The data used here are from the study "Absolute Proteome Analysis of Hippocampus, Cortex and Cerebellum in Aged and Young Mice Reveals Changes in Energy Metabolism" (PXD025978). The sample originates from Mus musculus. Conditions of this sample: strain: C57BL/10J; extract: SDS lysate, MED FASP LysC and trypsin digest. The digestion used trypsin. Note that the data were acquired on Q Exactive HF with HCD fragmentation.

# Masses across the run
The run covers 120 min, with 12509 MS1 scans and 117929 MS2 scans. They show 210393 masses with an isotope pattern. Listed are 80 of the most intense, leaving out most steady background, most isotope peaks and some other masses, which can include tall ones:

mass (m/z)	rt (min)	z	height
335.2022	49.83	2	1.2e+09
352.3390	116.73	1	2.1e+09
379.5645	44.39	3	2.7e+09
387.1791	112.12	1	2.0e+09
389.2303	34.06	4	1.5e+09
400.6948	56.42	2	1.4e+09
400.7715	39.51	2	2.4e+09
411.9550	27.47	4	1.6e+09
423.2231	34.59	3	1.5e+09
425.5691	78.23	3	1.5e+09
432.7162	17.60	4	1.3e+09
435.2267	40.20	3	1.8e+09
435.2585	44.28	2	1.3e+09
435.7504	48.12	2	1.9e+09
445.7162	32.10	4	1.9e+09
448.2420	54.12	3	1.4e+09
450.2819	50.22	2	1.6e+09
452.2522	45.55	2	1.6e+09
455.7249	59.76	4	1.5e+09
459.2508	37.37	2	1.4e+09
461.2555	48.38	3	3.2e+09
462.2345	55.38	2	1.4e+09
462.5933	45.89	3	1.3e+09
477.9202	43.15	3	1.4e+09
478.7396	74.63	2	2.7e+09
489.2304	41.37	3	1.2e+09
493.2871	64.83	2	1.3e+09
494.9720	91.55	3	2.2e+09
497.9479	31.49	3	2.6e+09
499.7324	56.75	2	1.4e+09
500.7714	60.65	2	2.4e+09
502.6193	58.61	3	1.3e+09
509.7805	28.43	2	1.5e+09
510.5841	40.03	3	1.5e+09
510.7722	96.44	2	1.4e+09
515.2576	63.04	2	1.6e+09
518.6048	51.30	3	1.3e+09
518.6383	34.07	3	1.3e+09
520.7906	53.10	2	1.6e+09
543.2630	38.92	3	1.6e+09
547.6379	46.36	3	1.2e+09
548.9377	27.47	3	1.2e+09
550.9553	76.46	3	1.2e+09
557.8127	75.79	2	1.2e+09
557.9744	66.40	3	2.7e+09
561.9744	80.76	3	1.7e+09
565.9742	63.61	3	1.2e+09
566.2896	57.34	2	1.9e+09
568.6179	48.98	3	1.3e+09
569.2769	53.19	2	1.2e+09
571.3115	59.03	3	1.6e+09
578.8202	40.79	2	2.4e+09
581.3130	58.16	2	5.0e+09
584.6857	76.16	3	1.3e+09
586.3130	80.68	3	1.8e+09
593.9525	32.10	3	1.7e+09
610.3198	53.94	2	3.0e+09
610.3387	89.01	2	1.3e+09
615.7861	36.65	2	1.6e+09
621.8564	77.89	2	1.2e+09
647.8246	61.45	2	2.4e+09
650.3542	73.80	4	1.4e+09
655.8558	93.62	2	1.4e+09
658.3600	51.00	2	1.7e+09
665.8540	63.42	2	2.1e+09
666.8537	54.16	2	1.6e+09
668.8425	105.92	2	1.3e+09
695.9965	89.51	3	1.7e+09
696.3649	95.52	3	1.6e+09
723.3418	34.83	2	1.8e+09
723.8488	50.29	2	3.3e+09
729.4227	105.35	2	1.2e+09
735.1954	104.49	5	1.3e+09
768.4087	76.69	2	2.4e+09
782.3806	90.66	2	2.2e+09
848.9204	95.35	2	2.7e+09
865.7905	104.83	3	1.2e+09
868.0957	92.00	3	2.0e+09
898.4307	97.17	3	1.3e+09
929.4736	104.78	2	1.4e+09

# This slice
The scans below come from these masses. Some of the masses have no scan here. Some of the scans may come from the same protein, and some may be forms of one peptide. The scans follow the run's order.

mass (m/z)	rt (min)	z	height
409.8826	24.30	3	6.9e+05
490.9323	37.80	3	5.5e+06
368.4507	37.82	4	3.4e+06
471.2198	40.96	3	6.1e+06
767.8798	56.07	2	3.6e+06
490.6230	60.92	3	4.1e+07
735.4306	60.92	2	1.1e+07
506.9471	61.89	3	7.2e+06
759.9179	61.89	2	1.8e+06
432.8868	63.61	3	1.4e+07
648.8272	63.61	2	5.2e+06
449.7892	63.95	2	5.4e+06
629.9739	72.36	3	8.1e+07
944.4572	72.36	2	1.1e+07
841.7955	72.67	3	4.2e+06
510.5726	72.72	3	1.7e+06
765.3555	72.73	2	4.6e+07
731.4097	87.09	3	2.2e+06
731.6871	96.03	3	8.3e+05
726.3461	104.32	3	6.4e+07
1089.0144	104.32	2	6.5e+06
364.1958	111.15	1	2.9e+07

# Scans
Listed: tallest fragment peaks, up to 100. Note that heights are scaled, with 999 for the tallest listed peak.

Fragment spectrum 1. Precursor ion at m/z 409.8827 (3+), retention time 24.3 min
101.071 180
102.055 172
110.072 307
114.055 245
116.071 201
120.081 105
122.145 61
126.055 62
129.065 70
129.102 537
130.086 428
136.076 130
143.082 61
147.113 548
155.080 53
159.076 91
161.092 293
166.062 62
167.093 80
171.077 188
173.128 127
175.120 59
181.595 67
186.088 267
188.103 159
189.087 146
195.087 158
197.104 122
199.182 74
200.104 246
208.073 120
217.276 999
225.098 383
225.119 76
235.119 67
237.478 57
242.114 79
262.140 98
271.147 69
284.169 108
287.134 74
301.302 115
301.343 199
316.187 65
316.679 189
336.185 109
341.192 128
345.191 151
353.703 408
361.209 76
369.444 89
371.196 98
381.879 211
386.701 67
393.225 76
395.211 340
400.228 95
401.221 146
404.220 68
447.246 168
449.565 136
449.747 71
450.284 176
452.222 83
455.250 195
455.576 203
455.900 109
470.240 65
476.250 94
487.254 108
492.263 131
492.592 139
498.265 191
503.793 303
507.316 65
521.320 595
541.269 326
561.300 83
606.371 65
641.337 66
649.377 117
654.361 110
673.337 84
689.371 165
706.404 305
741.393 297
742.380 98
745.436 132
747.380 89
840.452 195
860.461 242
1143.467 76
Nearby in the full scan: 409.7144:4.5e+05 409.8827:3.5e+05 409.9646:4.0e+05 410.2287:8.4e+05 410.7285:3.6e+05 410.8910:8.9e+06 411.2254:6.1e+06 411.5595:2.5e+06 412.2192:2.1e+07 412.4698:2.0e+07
Peptide: TSAQVSLAEGHK, probability 99%
Source protein: a variant or close relative of von Willebrand factor A domain-containing protein 5A (Vwa5a, Q99KC8)
Fragment assignments: [(147.113, "y1"), (284.169, "y2"), (341.192, "y3"), (470.240, "y4"), (541.269, "y5"), (654.361, "y6"), (741.393, "y7"), (371.196, "y7^2+"), (840.452, "y8"), (189.087, "b2"), (487.254, "b5"), (129.102, "y1-18"), (130.086, "y1-17"), (452.222, "y4-18"), (476.250, "y9-17^2+"), (171.077, "b2-18"), (242.114, "b3-18"), (161.092, "a2"), (287.134, "int SAQ"), (101.071, "Q immonium"), (102.055, "E immonium"), (110.072, "H immonium")]

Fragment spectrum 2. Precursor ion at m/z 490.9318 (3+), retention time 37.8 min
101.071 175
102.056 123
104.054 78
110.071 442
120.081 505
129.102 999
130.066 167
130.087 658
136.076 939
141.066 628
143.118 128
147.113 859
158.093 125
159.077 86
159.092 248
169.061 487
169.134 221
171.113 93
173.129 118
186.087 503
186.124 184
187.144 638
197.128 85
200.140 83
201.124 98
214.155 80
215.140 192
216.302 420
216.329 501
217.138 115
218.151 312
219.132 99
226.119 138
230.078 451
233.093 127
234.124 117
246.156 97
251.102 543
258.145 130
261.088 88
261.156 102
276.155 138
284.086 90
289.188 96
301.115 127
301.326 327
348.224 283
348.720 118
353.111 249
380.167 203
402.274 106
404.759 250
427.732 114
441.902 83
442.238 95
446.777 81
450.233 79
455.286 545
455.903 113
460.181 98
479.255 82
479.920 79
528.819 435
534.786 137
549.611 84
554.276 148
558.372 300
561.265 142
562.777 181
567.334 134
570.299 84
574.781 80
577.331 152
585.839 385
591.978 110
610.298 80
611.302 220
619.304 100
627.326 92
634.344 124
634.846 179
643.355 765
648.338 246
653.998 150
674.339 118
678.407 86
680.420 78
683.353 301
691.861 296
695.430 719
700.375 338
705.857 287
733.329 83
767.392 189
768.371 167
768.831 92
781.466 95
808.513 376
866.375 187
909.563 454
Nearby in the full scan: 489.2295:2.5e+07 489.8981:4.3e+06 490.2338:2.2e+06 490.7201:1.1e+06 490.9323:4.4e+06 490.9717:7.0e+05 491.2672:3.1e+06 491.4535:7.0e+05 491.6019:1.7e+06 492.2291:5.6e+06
Peptide: ANDNFTIHRLAAK, probability 99%
Source protein: von Willebrand factor A domain-containing protein 5A (Vwa5a, Q99KC8)
Fragment assignments: [(147.113, "y1"), (218.151, "y2"), (289.188, "y3"), (402.274, "y4"), (558.372, "y5"), (695.430, "y6"), (348.224, "y6^2+"), (808.513, "y7"), (404.759, "y7^2+"), (909.563, "y8"), (455.286, "y8^2+"), (528.819, "y9^2+"), (585.839, "y10^2+"), (643.355, "y11^2+"), (700.375, "y12^2+"), (186.087, "b2"), (301.115, "b3"), (627.326, "b11^2+"), (129.102, "y1-18"), (130.087, "y1-17"), (200.140, "y2-18"), (201.124, "y2-17"), (678.407, "y6-17"), (446.777, "y8-17^2+"), (577.331, "y10-17^2+"), (634.344, "y11-18^2+"), (634.846, "y11-17^2+"), (691.861, "y12-17^2+"), (169.061, "b2-17"), (284.086, "b3-17"), (158.093, "a2"), (187.144, "int TI-28"), (197.128, "int TI-18"), (215.140, "int TI"), (230.078, "int ND"), (110.071, "H immonium"), (120.081, "F immonium")]

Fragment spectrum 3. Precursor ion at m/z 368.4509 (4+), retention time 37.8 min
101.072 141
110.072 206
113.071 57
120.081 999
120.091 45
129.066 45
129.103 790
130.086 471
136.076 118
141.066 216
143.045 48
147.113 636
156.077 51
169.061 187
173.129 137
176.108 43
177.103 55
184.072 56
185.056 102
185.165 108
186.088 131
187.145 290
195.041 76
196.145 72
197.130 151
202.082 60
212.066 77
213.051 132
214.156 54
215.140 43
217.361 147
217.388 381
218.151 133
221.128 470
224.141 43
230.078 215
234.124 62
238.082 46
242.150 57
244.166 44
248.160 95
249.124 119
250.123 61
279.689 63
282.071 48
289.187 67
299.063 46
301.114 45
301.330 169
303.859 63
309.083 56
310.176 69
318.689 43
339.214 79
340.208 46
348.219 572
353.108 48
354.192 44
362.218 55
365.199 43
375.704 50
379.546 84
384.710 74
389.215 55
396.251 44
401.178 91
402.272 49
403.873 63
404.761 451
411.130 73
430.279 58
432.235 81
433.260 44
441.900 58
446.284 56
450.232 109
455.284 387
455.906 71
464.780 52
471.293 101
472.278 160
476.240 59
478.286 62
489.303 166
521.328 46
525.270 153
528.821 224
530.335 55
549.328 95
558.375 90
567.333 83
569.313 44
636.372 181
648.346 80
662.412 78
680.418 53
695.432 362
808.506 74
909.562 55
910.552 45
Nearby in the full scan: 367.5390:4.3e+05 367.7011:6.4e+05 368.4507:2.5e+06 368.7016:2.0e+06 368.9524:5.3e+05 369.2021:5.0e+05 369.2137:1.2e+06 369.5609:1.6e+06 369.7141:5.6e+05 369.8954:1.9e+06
The same neutral mass as scan 2, in a different charge state and at about the same time. Recurring here: that scan's y4, y5, y6, y6^2+, y7^2+, y8, y8^2+ and y9^2+.
Peptide: ANDNFTIHRLAAK, probability 99%
Source protein: von Willebrand factor A domain-containing protein 5A (Vwa5a, Q99KC8)
Fragment assignments: [(147.113, "y1"), (218.151, "y2"), (289.187, "y3"), (402.272, "y4"), (558.375, "y5"), (279.689, "y5^2+"), (695.432, "y6"), (348.219, "y6^2+"), (404.761, "y7^2+"), (909.562, "y8"), (455.284, "y8^2+"), (303.859, "y8^3+"), (528.821, "y9^2+"), (186.088, "b2"), (301.114, "b3"), (129.103, "y1-18"), (130.086, "y1-17"), (396.251, "y7-17^2+"), (446.284, "y8-18^2+"), (169.061, "b2-17"), (187.145, "int TI-28"), (197.130, "int TI-18"), (202.082, "int ND-28"), (215.140, "int TI"), (221.128, "int FT-28"), (230.078, "int ND"), (249.124, "int FT"), (478.286, "int HRLA"), (110.072, "H immonium"), (120.081, "F immonium")]

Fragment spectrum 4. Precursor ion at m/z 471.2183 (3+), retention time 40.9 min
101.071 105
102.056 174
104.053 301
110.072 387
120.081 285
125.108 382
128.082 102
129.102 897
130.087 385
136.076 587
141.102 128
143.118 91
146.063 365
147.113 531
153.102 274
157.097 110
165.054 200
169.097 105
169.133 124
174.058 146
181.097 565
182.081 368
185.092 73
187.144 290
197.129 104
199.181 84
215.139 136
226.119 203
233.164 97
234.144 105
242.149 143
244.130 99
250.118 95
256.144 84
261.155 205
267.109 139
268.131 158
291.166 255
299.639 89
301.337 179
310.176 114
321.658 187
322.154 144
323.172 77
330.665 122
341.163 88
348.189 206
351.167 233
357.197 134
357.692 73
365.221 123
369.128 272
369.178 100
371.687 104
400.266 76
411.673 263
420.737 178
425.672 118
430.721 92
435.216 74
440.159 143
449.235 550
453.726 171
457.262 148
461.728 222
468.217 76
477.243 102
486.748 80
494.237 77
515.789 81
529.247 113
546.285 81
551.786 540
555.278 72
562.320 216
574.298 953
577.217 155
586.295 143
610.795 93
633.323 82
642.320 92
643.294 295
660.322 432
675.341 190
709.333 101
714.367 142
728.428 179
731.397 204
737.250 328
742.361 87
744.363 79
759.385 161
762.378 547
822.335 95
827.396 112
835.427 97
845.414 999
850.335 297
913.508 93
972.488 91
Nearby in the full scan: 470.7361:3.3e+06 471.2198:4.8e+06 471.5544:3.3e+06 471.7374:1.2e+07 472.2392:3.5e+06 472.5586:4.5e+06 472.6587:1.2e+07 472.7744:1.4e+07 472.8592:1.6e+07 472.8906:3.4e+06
Peptide: (+42.01)-MEHHCGLITSNK, probability 99%
Source protein: von Willebrand factor A domain-containing protein 5A (Vwa5a, Q99KC8)
Fragment assignments: [(147.113, "y1"), (261.155, "y2"), (348.189, "y3"), (449.235, "y4"), (562.320, "y5"), (835.427, "y8"), (972.488, "y9"), (486.748, "y9^2+"), (555.278, "y10^2+"), (174.058, "b1"), (440.159, "b3"), (577.217, "b4"), (737.250, "b6"), (369.128, "b6^2+"), (850.335, "b7"), (425.672, "b7^2+"), (129.102, "y1-18"), (130.087, "y1-17"), (244.130, "y2-17"), (610.795, "y11-18^2+"), (146.063, "a1"), (822.335, "a7"), (102.056, "E immonium"), (104.053, "M immonium"), (110.072, "H immonium")]

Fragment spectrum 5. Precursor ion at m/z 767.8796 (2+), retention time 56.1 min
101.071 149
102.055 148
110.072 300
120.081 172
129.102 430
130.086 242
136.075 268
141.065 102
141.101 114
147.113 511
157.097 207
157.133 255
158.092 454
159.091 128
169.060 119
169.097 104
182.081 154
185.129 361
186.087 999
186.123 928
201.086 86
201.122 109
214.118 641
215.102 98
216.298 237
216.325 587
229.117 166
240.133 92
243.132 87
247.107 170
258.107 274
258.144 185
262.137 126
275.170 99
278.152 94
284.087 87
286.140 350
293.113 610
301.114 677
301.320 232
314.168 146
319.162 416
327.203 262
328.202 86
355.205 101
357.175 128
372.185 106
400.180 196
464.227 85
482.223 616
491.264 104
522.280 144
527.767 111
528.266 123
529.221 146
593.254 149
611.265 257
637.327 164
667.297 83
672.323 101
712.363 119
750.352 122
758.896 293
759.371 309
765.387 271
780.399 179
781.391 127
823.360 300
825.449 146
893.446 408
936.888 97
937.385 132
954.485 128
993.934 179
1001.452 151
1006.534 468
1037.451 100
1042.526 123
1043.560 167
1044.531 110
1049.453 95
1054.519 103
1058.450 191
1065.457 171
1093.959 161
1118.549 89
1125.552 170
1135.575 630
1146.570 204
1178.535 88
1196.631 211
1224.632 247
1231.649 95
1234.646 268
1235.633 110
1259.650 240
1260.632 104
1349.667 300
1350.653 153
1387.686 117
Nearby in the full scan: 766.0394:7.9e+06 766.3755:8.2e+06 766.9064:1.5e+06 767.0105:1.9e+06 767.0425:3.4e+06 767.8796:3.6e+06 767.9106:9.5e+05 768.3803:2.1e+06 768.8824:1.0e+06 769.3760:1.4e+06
Peptide: NADVELQQRAVEY, probability 99%
Source protein: AP-2 complex subunit alpha-1 (Ap2a1, P17426) (or a close relative)
Fragment assignments: [(182.081, "y1"), (637.327, "y5"), (765.387, "y6"), (893.446, "y7"), (1006.534, "y8"), (1135.575, "y9"), (1234.646, "y10"), (1349.667, "y11"), (186.087, "b2"), (301.114, "b3"), (400.180, "b4"), (529.221, "b5"), (1054.519, "b9"), (527.767, "b9^2+"), (1125.552, "b10"), (1224.632, "b11"), (293.113, "y2-18"), (1118.549, "y9-17"), (169.060, "b2-17"), (284.087, "b3-17"), (158.092, "a2"), (372.185, "a4"), (1196.631, "a11"), (759.371, "precursor-17^2+"), (286.140, "int ADV"), (101.071, "Q immonium"), (102.055, "E immonium"), (136.075, "Y immonium"), (528.266, "b9^2+ isotope")]

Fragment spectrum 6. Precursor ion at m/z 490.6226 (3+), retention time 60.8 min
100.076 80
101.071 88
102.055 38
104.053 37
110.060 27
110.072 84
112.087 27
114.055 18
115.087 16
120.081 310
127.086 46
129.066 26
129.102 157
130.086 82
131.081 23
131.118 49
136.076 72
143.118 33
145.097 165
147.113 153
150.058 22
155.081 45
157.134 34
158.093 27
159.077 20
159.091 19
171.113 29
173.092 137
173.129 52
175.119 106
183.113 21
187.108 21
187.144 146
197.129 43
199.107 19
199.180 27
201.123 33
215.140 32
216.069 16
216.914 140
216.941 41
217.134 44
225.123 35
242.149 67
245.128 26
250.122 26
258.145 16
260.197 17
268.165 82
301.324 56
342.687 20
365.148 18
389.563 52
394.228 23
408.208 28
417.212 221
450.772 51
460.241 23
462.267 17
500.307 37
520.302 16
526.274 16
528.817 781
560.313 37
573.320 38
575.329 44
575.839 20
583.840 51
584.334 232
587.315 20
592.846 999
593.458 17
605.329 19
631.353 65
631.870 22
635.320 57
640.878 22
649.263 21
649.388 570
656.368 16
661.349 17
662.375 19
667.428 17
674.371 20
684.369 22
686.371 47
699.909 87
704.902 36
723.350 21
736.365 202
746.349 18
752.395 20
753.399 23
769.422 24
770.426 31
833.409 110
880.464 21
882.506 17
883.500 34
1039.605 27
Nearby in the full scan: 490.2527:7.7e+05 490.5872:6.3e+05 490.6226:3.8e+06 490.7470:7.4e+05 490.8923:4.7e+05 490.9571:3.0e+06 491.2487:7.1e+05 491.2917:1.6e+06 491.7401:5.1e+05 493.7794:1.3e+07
Peptide: ATIQGVLRAGSQLR, probability 99%
Source protein: AP-2 complex subunit alpha-1 (Ap2a1, P17426)
Fragment assignments: [(175.119, "y1"), (560.313, "y5"), (631.353, "y6"), (394.228, "y7^2+"), (450.772, "y8^2+"), (500.307, "y9^2+"), (528.817, "y10^2+"), (592.846, "y11^2+"), (649.388, "y12^2+"), (699.909, "y13^2+"), (173.092, "b2"), (158.093, "y1-17"), (770.426, "y7-17"), (1039.605, "y10-17"), (520.302, "y10-17^2+"), (583.840, "y11-18^2+"), (584.334, "y11-17^2+"), (640.878, "y12-17^2+"), (155.081, "b2-18"), (268.165, "b3-18"), (145.097, "a2"), (129.066, "int AG"), (187.144, "int TI-28"), (197.129, "int TI-18"), (215.140, "int TI"), (242.149, "int IQ"), (101.071, "Q immonium"), (112.087, "R-17 immonium")]

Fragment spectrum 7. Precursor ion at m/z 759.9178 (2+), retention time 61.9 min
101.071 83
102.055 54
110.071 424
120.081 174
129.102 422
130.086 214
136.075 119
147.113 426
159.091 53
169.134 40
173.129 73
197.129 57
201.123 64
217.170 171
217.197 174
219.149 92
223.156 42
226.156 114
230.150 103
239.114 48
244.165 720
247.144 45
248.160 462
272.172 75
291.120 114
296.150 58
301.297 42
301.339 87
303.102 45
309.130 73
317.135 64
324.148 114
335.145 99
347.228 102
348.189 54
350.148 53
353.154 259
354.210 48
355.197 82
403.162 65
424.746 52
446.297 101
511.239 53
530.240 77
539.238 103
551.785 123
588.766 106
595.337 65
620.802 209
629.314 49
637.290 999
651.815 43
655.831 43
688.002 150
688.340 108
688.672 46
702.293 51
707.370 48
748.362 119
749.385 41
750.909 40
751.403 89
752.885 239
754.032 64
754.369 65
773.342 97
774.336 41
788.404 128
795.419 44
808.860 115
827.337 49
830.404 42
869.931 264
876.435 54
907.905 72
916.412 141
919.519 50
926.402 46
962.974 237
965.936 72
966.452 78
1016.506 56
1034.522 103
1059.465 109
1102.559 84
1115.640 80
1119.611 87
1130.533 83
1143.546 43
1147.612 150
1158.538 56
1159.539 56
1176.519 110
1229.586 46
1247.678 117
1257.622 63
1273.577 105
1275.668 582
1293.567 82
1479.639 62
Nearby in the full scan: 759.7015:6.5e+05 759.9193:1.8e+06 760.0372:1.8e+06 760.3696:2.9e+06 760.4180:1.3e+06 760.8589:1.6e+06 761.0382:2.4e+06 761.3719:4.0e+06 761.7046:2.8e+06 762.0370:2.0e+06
Peptide: SLENRVTFSLQPK, probability 99%
Source protein: von Willebrand factor A domain-containing protein 5A (Vwa5a, Q99KC8)
Fragment assignments: [(147.113, "y1"), (244.165, "y2"), (919.519, "y8"), (595.337, "y10^2+"), (201.123, "b2"), (1034.522, "b9"), (1147.612, "b10"), (1275.668, "b11"), (129.102, "y1-18"), (130.086, "y1-17"), (226.156, "y2-18"), (354.210, "y3-18"), (355.197, "y3-17"), (1016.506, "b9-18"), (173.129, "a2"), (1119.611, "a10"), (1247.678, "a11"), (750.909, "precursor-18^2+"), (751.403, "precursor-17^2+"), (348.189, "int VTF"), (101.071, "Q immonium"), (102.055, "E immonium"), (120.081, "F immonium")]
Probable co-eluting peptide: NTHWYAPPERTESFDVVTK, charge 3, m/z 759.70; its peaks: y2 248.160, y3 347.228, b3 353.154, y4 446.297, b4 539.238, y7 795.419

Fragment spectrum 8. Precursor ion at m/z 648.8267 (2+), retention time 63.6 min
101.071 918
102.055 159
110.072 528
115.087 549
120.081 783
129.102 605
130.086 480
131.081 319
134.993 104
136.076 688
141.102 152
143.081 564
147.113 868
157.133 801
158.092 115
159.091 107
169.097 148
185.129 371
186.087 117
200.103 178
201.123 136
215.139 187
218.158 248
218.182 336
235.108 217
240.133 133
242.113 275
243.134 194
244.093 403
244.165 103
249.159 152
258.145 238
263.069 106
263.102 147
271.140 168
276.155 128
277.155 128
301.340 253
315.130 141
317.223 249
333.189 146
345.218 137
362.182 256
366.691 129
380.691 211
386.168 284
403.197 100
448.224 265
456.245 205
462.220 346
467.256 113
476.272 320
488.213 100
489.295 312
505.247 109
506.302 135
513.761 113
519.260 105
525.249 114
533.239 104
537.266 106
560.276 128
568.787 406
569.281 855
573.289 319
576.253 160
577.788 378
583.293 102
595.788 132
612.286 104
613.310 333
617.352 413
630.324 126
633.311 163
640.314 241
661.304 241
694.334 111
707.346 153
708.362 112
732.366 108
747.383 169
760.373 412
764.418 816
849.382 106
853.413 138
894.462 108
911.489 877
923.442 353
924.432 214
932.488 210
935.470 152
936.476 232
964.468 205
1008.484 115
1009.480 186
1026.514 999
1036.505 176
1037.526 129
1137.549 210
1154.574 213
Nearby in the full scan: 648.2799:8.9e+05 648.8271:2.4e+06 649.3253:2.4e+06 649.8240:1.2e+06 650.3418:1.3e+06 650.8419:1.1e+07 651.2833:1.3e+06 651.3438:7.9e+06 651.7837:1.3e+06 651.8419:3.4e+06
Peptide: AAQDFFQRWK, probability 99%
Source protein: AP-2 complex subunit alpha-1 (Ap2a1, P17426)
Fragment assignments: [(147.113, "y1"), (333.189, "y2"), (489.295, "y3"), (617.352, "y4"), (764.418, "y5"), (911.489, "y6"), (456.245, "y6^2+"), (1026.514, "y7"), (513.761, "y7^2+"), (1154.574, "y8"), (577.788, "y8^2+"), (613.310, "y9^2+"), (143.081, "b2"), (271.140, "b3"), (386.168, "b4"), (533.239, "b5"), (964.468, "b8"), (129.102, "y1-18"), (130.086, "y1-17"), (894.462, "y6-17"), (1009.480, "y7-17"), (505.247, "y7-17^2+"), (1137.549, "y8-17"), (568.787, "y8-18^2+"), (569.281, "y8-17^2+"), (115.087, "a2"), (640.314, "precursor-17^2+"), (200.103, "int AQ"), (235.108, "int DF-28"), (244.093, "int QD"), (263.102, "int DF"), (315.130, "int AQD"), (101.071, "Q immonium"), (120.081, "F immonium"), (159.091, "W immonium")]

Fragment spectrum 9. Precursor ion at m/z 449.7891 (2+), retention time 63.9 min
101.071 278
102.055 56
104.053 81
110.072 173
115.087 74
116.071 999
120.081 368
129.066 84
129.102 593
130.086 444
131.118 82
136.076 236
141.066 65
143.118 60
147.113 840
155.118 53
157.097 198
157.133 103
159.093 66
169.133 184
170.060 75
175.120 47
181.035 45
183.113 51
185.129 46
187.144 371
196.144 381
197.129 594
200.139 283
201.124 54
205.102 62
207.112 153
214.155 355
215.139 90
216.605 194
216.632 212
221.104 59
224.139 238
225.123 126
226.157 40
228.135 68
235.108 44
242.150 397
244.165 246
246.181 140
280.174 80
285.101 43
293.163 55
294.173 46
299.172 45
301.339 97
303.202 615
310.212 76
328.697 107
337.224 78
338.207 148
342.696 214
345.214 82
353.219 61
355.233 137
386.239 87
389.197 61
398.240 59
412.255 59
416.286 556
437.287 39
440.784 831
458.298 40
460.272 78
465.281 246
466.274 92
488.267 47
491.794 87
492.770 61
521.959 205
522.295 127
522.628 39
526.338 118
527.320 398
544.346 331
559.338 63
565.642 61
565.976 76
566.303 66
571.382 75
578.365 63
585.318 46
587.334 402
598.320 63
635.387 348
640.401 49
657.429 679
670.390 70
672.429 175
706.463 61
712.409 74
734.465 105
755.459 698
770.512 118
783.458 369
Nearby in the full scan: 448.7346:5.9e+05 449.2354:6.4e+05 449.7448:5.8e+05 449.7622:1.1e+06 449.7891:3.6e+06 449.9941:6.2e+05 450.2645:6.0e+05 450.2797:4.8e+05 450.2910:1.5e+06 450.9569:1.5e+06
Peptide: QLLQIGVK, probability 99%
Source protein: AP-2 complex subunit alpha-1 (Ap2a1, P17426)
Fragment assignments: [(147.113, "y1"), (246.181, "y2"), (303.202, "y3"), (416.286, "y4"), (544.346, "y5"), (657.429, "y6"), (770.512, "y7"), (242.150, "b2"), (355.233, "b3"), (129.102, "y1-18"), (130.086, "y1-17"), (527.320, "y5-17"), (640.401, "y6-17"), (224.139, "b2-18"), (225.123, "b2-17"), (337.224, "b3-18"), (338.207, "b3-17"), (465.281, "b4-18"), (578.365, "b5-18"), (635.387, "b6-18"), (101.071, "a1"), (214.155, "a2"), (440.784, "precursor-18^2+"), (157.097, "int GV"), (299.172, "int QIG"), (398.240, "int QIGV"), (412.255, "int LQIG")]

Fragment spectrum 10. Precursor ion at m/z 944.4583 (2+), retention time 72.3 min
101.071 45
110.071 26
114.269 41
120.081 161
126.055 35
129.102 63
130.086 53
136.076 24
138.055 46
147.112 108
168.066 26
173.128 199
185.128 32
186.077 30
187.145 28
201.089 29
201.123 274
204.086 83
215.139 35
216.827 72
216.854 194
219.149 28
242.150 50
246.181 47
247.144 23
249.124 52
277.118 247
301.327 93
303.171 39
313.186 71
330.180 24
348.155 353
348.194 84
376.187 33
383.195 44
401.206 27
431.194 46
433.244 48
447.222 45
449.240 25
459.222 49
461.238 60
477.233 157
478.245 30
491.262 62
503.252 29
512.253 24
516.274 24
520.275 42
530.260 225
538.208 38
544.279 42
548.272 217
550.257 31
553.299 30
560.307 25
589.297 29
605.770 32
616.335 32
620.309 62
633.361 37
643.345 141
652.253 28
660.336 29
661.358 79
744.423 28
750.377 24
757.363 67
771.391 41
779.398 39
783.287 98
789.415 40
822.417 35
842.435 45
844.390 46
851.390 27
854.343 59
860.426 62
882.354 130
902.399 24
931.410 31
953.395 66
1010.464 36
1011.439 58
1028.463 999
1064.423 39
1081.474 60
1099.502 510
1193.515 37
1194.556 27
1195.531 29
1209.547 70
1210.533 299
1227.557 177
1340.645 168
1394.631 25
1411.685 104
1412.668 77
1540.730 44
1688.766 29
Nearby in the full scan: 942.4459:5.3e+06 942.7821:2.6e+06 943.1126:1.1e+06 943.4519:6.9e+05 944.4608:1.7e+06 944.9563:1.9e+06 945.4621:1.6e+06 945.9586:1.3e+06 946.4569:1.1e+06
Peptide: TVFEALQAPACHENMVK, probability 99%
Source protein: AP-2 complex subunit alpha-1 (Ap2a1, P17426)
Fragment assignments: [(147.112, "y1"), (246.181, "y2"), (491.262, "y4"), (620.309, "y5"), (757.363, "y6"), (931.410, "y8"), (1028.463, "y9"), (1099.502, "y10"), (550.257, "y10^2+"), (1227.557, "y11"), (1340.645, "y12"), (1411.685, "y13"), (1540.730, "y14"), (844.390, "y15^2+"), (201.123, "b2"), (348.194, "b3"), (477.233, "b4"), (548.272, "b5"), (661.358, "b6"), (789.415, "b7"), (129.102, "y1-18"), (130.086, "y1-17"), (1010.464, "y9-18"), (1011.439, "y9-17"), (1081.474, "y10-18"), (1209.547, "y11-18"), (1210.533, "y11-17"), (605.770, "y11-17^2+"), (330.180, "b3-18"), (459.222, "b4-18"), (530.260, "b5-18"), (643.345, "b6-18"), (771.391, "b7-18"), (842.435, "b8-18"), (173.128, "a2"), (449.240, "a4"), (520.275, "a5"), (633.361, "a6"), (185.128, "int AL"), (201.089, "int EA"), (219.149, "int VF-28"), (242.150, "int LQ"), (247.144, "int VF"), (249.124, "int FE-28"), (277.118, "int FE"), (313.186, "int ALQ"), (348.155, "int FEA"), (376.187, "int VFE"), (447.222, "int VFEA"), (461.238, "int FEAL"), (538.208, "int PACHE"), (652.253, "int PACHEN"), (101.071, "Q immonium"), (110.071, "H immonium"), (120.081, "F immonium")]

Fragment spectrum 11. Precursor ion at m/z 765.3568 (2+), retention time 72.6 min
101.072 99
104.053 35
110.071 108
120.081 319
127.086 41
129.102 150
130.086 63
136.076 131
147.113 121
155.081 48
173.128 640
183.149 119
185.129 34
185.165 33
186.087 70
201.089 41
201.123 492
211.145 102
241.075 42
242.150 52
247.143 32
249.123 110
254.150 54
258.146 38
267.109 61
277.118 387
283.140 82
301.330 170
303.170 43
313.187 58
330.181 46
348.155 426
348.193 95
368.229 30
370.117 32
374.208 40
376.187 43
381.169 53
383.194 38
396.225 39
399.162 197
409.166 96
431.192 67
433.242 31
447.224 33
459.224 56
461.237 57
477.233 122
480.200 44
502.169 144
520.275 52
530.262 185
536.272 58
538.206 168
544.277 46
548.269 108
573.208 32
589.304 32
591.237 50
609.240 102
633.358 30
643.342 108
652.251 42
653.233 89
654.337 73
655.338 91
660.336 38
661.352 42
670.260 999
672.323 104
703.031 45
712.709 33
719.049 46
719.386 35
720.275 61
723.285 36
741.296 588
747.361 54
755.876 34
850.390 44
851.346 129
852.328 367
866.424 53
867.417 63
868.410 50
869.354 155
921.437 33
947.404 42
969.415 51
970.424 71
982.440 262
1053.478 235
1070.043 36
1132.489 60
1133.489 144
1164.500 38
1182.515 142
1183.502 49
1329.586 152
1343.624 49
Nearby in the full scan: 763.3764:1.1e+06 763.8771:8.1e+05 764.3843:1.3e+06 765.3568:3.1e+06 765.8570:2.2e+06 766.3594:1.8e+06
Against scan 10, the neutral mass is about 358.20 Da lighter. Shared peaks include scan 10's b2, b3, b4, b5 and b6. Shifted by that mass: that scan's y6 to 399.162 (y3 here), y8 to 573.208 (y5 here), y9 to 670.260 (y6 here), y10 to 741.296 (y7 here), y11 to 869.354 (y8 here).
Peptide: TVFEALQAPACHEN, probability 99%
Source protein: AP-2 complex subunit alpha-1 (Ap2a1, P17426) (or a close relative)
Fragment assignments: [(399.162, "y3"), (502.169, "y4"), (573.208, "y5"), (670.260, "y6"), (741.296, "y7"), (869.354, "y8"), (982.440, "y9"), (1053.478, "y10"), (1182.515, "y11"), (1329.586, "y12"), (201.123, "b2"), (348.193, "b3"), (477.233, "b4"), (548.269, "b5"), (661.352, "b6"), (652.251, "y6-18"), (653.233, "y6-17"), (723.285, "y7-18"), (851.346, "y8-18"), (852.328, "y8-17"), (1164.500, "y11-18"), (330.181, "b3-18"), (459.224, "b4-18"), (530.262, "b5-18"), (643.342, "b6-18"), (173.128, "a2"), (520.275, "a5"), (633.358, "a6"), (185.129, "int AL"), (201.089, "int EA"), (241.075, "int CH"), (242.150, "int LQ"), (247.143, "int VF"), (249.123, "int FE-28"), (267.109, "int HE"), (277.118, "int FE"), (313.187, "int ALQ"), (348.155, "int FEA"), (370.117, "int CHE"), (376.187, "int VFE"), (409.166, "int PACH"), (447.224, "int VFEA"), (461.237, "int FEAL"), (538.206, "int PACHE"), (101.072, "Q immonium"), (110.071, "H immonium"), (120.081, "F immonium")]

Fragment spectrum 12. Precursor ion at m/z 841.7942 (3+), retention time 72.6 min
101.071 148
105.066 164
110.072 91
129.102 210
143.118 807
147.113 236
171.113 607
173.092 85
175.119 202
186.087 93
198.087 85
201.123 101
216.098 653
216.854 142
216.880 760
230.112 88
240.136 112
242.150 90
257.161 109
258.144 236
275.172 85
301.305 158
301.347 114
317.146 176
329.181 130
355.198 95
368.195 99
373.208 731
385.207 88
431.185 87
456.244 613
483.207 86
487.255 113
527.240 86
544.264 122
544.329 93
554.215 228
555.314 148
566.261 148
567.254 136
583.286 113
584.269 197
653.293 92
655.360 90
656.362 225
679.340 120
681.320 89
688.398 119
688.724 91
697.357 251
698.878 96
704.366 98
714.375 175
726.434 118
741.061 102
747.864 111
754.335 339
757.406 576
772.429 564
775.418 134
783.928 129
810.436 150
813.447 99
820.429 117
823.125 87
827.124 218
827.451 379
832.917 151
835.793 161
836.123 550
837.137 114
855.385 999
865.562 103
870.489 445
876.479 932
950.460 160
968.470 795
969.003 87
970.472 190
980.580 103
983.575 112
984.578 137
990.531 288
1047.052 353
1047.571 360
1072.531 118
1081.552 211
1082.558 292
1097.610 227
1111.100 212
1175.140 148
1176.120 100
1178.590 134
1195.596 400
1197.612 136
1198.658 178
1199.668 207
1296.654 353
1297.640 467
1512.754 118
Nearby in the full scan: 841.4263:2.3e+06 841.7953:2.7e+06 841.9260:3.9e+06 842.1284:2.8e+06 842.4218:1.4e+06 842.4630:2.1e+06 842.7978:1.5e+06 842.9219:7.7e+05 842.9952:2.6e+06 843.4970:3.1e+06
Peptide: ATIQGVLRAGSQLRNADVELQQR, probability 60%
Source protein: AP-2 complex subunit alpha-1 (Ap2a1, P17426), if the peptide is right
Fragment assignments: [(175.119, "y1"), (544.329, "y4"), (772.429, "y6"), (1072.531, "y9"), (173.092, "b2"), (726.434, "b14^2+"), (876.479, "b17^2+"), (990.531, "b19^2+"), (1111.100, "b21^2+"), (1175.140, "b22^2+"), (655.360, "y5-18"), (969.003, "y17-17^2+"), (1047.052, "y19-17^2+"), (835.793, "precursor-18^3+"), (836.123, "precursor-17^3+"), (101.071, "Q immonium")]

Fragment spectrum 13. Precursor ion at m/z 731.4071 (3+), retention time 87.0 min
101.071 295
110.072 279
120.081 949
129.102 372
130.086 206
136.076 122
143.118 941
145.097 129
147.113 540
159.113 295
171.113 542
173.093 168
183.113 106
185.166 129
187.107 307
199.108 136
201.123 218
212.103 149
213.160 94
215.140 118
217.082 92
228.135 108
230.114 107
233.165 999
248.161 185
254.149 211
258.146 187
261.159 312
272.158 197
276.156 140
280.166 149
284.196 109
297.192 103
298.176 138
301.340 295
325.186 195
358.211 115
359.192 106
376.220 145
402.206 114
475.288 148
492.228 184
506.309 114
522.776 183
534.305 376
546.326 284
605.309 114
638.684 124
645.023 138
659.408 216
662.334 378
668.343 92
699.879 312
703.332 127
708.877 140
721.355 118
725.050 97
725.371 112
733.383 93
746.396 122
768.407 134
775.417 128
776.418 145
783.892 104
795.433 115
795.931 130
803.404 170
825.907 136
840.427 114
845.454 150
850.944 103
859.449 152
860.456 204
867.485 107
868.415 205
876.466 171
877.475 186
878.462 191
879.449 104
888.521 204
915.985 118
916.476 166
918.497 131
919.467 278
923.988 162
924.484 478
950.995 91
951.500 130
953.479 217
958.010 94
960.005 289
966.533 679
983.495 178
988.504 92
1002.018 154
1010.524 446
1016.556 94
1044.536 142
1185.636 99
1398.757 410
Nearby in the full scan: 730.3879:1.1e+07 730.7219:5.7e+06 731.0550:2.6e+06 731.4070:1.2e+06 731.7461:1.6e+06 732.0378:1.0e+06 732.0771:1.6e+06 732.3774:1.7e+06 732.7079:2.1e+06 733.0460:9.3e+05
Peptide: FLPTVVHPGDLQTQLAVQTK, probability 99%
Source protein: AP-2 complex subunit alpha-1 (Ap2a1, P17426)
Fragment assignments: [(147.113, "y1"), (248.161, "y2"), (376.220, "y3"), (475.288, "y4"), (546.326, "y5"), (659.408, "y6"), (888.521, "y8"), (1016.556, "y9"), (1398.757, "y13"), (699.879, "y13^2+"), (768.407, "y14^2+"), (867.485, "y16^2+"), (966.533, "y18^2+"), (261.159, "b2"), (358.211, "b3"), (129.102, "y1-18"), (130.086, "y1-17"), (359.192, "y3-17"), (958.010, "y18-17^2+"), (850.944, "b16-17^2+"), (233.165, "a2"), (280.166, "int PTV-18"), (284.196, "int LAV"), (298.176, "int PTV"), (534.305, "int PTVVH"), (101.071, "Q immonium"), (110.072, "H immonium"), (120.081, "F immonium")]

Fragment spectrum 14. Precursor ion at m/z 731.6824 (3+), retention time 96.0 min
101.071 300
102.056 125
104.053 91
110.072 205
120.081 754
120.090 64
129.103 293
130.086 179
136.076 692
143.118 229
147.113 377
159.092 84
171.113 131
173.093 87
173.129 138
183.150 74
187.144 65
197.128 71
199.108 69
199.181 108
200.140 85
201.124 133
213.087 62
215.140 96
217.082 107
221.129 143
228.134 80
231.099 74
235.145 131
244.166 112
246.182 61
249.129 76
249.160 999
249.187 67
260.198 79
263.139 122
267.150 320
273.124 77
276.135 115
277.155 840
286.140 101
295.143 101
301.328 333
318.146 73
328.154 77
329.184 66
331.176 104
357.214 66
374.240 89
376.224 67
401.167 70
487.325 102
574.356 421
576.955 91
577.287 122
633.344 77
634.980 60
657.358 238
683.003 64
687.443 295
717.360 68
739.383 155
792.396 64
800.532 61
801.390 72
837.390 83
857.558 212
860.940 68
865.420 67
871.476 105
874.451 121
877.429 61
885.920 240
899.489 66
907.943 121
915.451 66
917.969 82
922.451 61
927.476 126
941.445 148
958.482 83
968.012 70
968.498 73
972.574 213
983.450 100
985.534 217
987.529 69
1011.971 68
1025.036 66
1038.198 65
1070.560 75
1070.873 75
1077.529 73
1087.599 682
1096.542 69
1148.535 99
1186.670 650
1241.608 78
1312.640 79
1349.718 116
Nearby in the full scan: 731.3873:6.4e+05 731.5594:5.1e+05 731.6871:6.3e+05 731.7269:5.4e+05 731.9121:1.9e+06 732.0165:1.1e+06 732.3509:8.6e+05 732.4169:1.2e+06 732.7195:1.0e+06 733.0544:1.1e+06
Peptide: FFQPTEMAAQDFFQRW(+15.99)K, probability 75%
Source protein: AP-2 complex subunit alpha-1 (Ap2a1, P17426), if the peptide is right
Fragment assignments: [(147.113, "y1"), (633.344, "y4"), (927.476, "y6"), (1241.608, "y9"), (1312.640, "y10"), (837.390, "y13^2+"), (885.920, "y14^2+"), (295.143, "b2"), (129.103, "y1-18"), (130.086, "y1-17"), (331.176, "y2-18"), (941.445, "y15-17^2+"), (267.150, "a2"), (101.071, "Q immonium"), (102.056, "E immonium"), (104.053, "M immonium"), (120.081, "F immonium"), (159.092, "W immonium")]

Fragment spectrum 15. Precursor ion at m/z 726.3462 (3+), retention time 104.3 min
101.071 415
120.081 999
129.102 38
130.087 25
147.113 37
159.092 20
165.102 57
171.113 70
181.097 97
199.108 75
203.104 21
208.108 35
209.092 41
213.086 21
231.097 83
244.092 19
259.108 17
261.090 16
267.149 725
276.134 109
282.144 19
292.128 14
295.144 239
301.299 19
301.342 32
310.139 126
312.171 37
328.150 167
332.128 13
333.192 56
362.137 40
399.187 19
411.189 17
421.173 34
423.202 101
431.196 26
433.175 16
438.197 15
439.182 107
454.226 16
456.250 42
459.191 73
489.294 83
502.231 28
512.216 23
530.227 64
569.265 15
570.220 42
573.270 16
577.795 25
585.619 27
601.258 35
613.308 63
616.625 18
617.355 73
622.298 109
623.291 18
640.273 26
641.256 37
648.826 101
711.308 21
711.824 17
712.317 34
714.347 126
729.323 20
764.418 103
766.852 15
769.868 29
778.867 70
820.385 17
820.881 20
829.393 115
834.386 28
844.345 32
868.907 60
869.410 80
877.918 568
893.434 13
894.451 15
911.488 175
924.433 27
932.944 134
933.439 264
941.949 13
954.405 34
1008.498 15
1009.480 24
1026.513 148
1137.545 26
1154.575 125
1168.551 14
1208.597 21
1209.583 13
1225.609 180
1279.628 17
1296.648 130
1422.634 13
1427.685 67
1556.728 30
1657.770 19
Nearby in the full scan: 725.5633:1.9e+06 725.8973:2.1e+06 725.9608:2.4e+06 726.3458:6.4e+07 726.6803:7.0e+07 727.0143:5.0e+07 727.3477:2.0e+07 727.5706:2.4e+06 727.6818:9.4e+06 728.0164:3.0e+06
Compared with scan 8, the neutral mass is about 880.38 Da heavier. Shared peaks include that scan's y4, y5, y6, y6^2+, y7, y8, y8^2+ and y9^2+.
Peptide: FFQPTEMAAQDFFQRWK, probability 99%
Source protein: AP-2 complex subunit alpha-1 (Ap2a1, P17426)
Fragment assignments: [(147.113, "y1"), (333.192, "y2"), (489.294, "y3"), (617.355, "y4"), (764.418, "y5"), (911.488, "y6"), (456.250, "y6^2+"), (1026.513, "y7"), (1154.575, "y8"), (577.795, "y8^2+"), (1225.609, "y9"), (613.308, "y9^2+"), (1296.648, "y10"), (648.826, "y10^2+"), (1427.685, "y11"), (714.347, "y11^2+"), (1556.728, "y12"), (778.867, "y12^2+"), (1657.770, "y13"), (829.393, "y13^2+"), (877.918, "y14^2+"), (941.949, "y15^2+"), (295.144, "b2"), (423.202, "b3"), (129.102, "y1-18"), (130.087, "y1-17"), (1008.498, "y7-18"), (1009.480, "y7-17"), (1137.545, "y8-17"), (1279.628, "y10-17"), (769.868, "y12-18^2+"), (820.385, "y13-18^2+"), (820.881, "y13-17^2+"), (868.907, "y14-18^2+"), (869.410, "y14-17^2+"), (932.944, "y15-18^2+"), (933.439, "y15-17^2+"), (267.149, "a2"), (171.113, "int PT-28"), (181.097, "int PT-18"), (199.108, "int PT"), (203.104, "int TE-28"), (213.086, "int TE-18"), (231.097, "int TE"), (244.092, "int QD"), (261.090, "int EM"), (276.134, "int FQ"), (310.139, "int PTE-18"), (328.150, "int PTE"), (332.128, "int EMA"), (362.137, "int TEM"), (433.175, "int TEMA"), (459.191, "int PTEM"), (530.227, "int PTEMA"), (101.071, "Q immonium"), (120.081, "F immonium"), (159.092, "W immonium")]

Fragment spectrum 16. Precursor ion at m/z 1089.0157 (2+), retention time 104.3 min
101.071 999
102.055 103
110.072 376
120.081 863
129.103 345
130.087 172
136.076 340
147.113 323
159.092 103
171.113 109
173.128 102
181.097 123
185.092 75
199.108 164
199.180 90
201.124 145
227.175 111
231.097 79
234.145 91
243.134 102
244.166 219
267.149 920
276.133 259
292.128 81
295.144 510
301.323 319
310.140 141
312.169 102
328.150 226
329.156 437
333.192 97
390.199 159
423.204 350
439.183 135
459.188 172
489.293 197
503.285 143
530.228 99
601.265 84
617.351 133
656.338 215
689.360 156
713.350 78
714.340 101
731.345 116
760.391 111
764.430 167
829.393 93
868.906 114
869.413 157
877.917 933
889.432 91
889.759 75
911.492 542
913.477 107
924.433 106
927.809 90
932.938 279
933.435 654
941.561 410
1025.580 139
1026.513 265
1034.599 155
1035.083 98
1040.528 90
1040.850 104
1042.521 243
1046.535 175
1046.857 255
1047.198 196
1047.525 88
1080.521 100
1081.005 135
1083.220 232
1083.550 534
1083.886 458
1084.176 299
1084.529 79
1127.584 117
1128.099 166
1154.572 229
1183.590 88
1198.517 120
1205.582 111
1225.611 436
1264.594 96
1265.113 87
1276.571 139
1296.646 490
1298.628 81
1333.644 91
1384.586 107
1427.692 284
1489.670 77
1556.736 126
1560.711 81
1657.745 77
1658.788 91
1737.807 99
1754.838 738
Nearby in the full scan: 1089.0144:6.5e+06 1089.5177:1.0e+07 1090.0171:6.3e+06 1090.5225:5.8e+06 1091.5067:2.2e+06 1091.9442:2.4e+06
The same neutral mass as scan 15, in a different charge state and at about the same time. Shared peaks include that scan's y8, y9, y10, y11, y11^2+, y12, y13^2+ and y14^2+.
Peptide: FFQPTEMAAQDFFQRWK, probability 99%
Source protein: AP-2 complex subunit alpha-1 (Ap2a1, P17426)
Fragment assignments: [(147.113, "y1"), (333.192, "y2"), (489.293, "y3"), (617.351, "y4"), (764.430, "y5"), (911.492, "y6"), (1026.513, "y7"), (1154.572, "y8"), (1225.611, "y9"), (1296.646, "y10"), (1427.692, "y11"), (714.340, "y11^2+"), (1556.736, "y12"), (829.393, "y13^2+"), (1754.838, "y14"), (877.917, "y14^2+"), (295.144, "b2"), (423.204, "b3"), (129.103, "y1-18"), (130.087, "y1-17"), (1737.807, "y14-17"), (868.906, "y14-18^2+"), (869.413, "y14-17^2+"), (932.938, "y15-18^2+"), (933.435, "y15-17^2+"), (267.149, "a2"), (1080.521, "precursor-17^2+"), (171.113, "int PT-28"), (181.097, "int PT-18"), (199.108, "int PT"), (231.097, "int TE"), (276.133, "int FQ"), (310.140, "int PTE-18"), (328.150, "int PTE"), (459.188, "int PTEM"), (530.228, "int PTEMA"), (601.265, "int PTEMAA"), (101.071, "Q immonium"), (102.055, "E immonium"), (120.081, "F immonium"), (159.092, "W immonium")]

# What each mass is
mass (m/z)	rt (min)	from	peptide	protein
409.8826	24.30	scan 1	TSAQVSLAEGHK	a variant or close relative of Vwa5a
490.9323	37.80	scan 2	ANDNFTIHRLAAK	Vwa5a
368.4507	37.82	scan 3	ANDNFTIHRLAAK	Vwa5a
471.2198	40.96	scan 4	(+42.01)-MEHHCGLITSNK	Vwa5a
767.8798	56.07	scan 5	NADVELQQRAVEY	Ap2a1 (or a close relative)
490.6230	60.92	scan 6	ATIQGVLRAGSQLR	Ap2a1
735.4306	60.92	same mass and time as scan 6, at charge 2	ATIQGVLRAGSQLR	Ap2a1
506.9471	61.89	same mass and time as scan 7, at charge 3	SLENRVTFSLQPK	Vwa5a
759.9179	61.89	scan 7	SLENRVTFSLQPK	Vwa5a
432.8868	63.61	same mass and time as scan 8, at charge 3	AAQDFFQRWK	Ap2a1
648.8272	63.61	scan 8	AAQDFFQRWK	Ap2a1
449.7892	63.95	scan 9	QLLQIGVK	Ap2a1
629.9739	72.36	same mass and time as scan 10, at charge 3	TVFEALQAPACHENMVK	Ap2a1
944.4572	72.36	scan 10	TVFEALQAPACHENMVK	Ap2a1
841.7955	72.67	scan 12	ATIQGVLRAGSQLRNADVELQQR (uncertain)	Ap2a1, if the peptide is right
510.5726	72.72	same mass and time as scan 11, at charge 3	TVFEALQAPACHEN	Ap2a1 (or a close relative)
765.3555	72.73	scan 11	TVFEALQAPACHEN	Ap2a1 (or a close relative)
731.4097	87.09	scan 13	FLPTVVHPGDLQTQLAVQTK	Ap2a1
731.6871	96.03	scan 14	FFQPTEMAAQDFFQRW(+15.99)K (uncertain)	Ap2a1, if the peptide is right
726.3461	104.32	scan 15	FFQPTEMAAQDFFQRWK	Ap2a1
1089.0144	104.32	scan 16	FFQPTEMAAQDFFQRWK	Ap2a1
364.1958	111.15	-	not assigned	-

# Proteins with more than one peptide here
- Scans 1, 2, 3, 4 and 7: 4 peptides of von Willebrand factor A domain-containing protein 5A (Vwa5a, Q99KC8) or of its close relatives.
- Scans 5, 6, 8, 9, 10, 11, 13, 15 and 16: 8 peptides of AP-2 complex subunit alpha-1 (Ap2a1, P17426). These scans cover residues 482-498, 557-583, 759-766, 791-810 and 864-880 of its 977 residues. 2 of the peptides could also come from a close relative. Scans 12 and 14 may belong here too.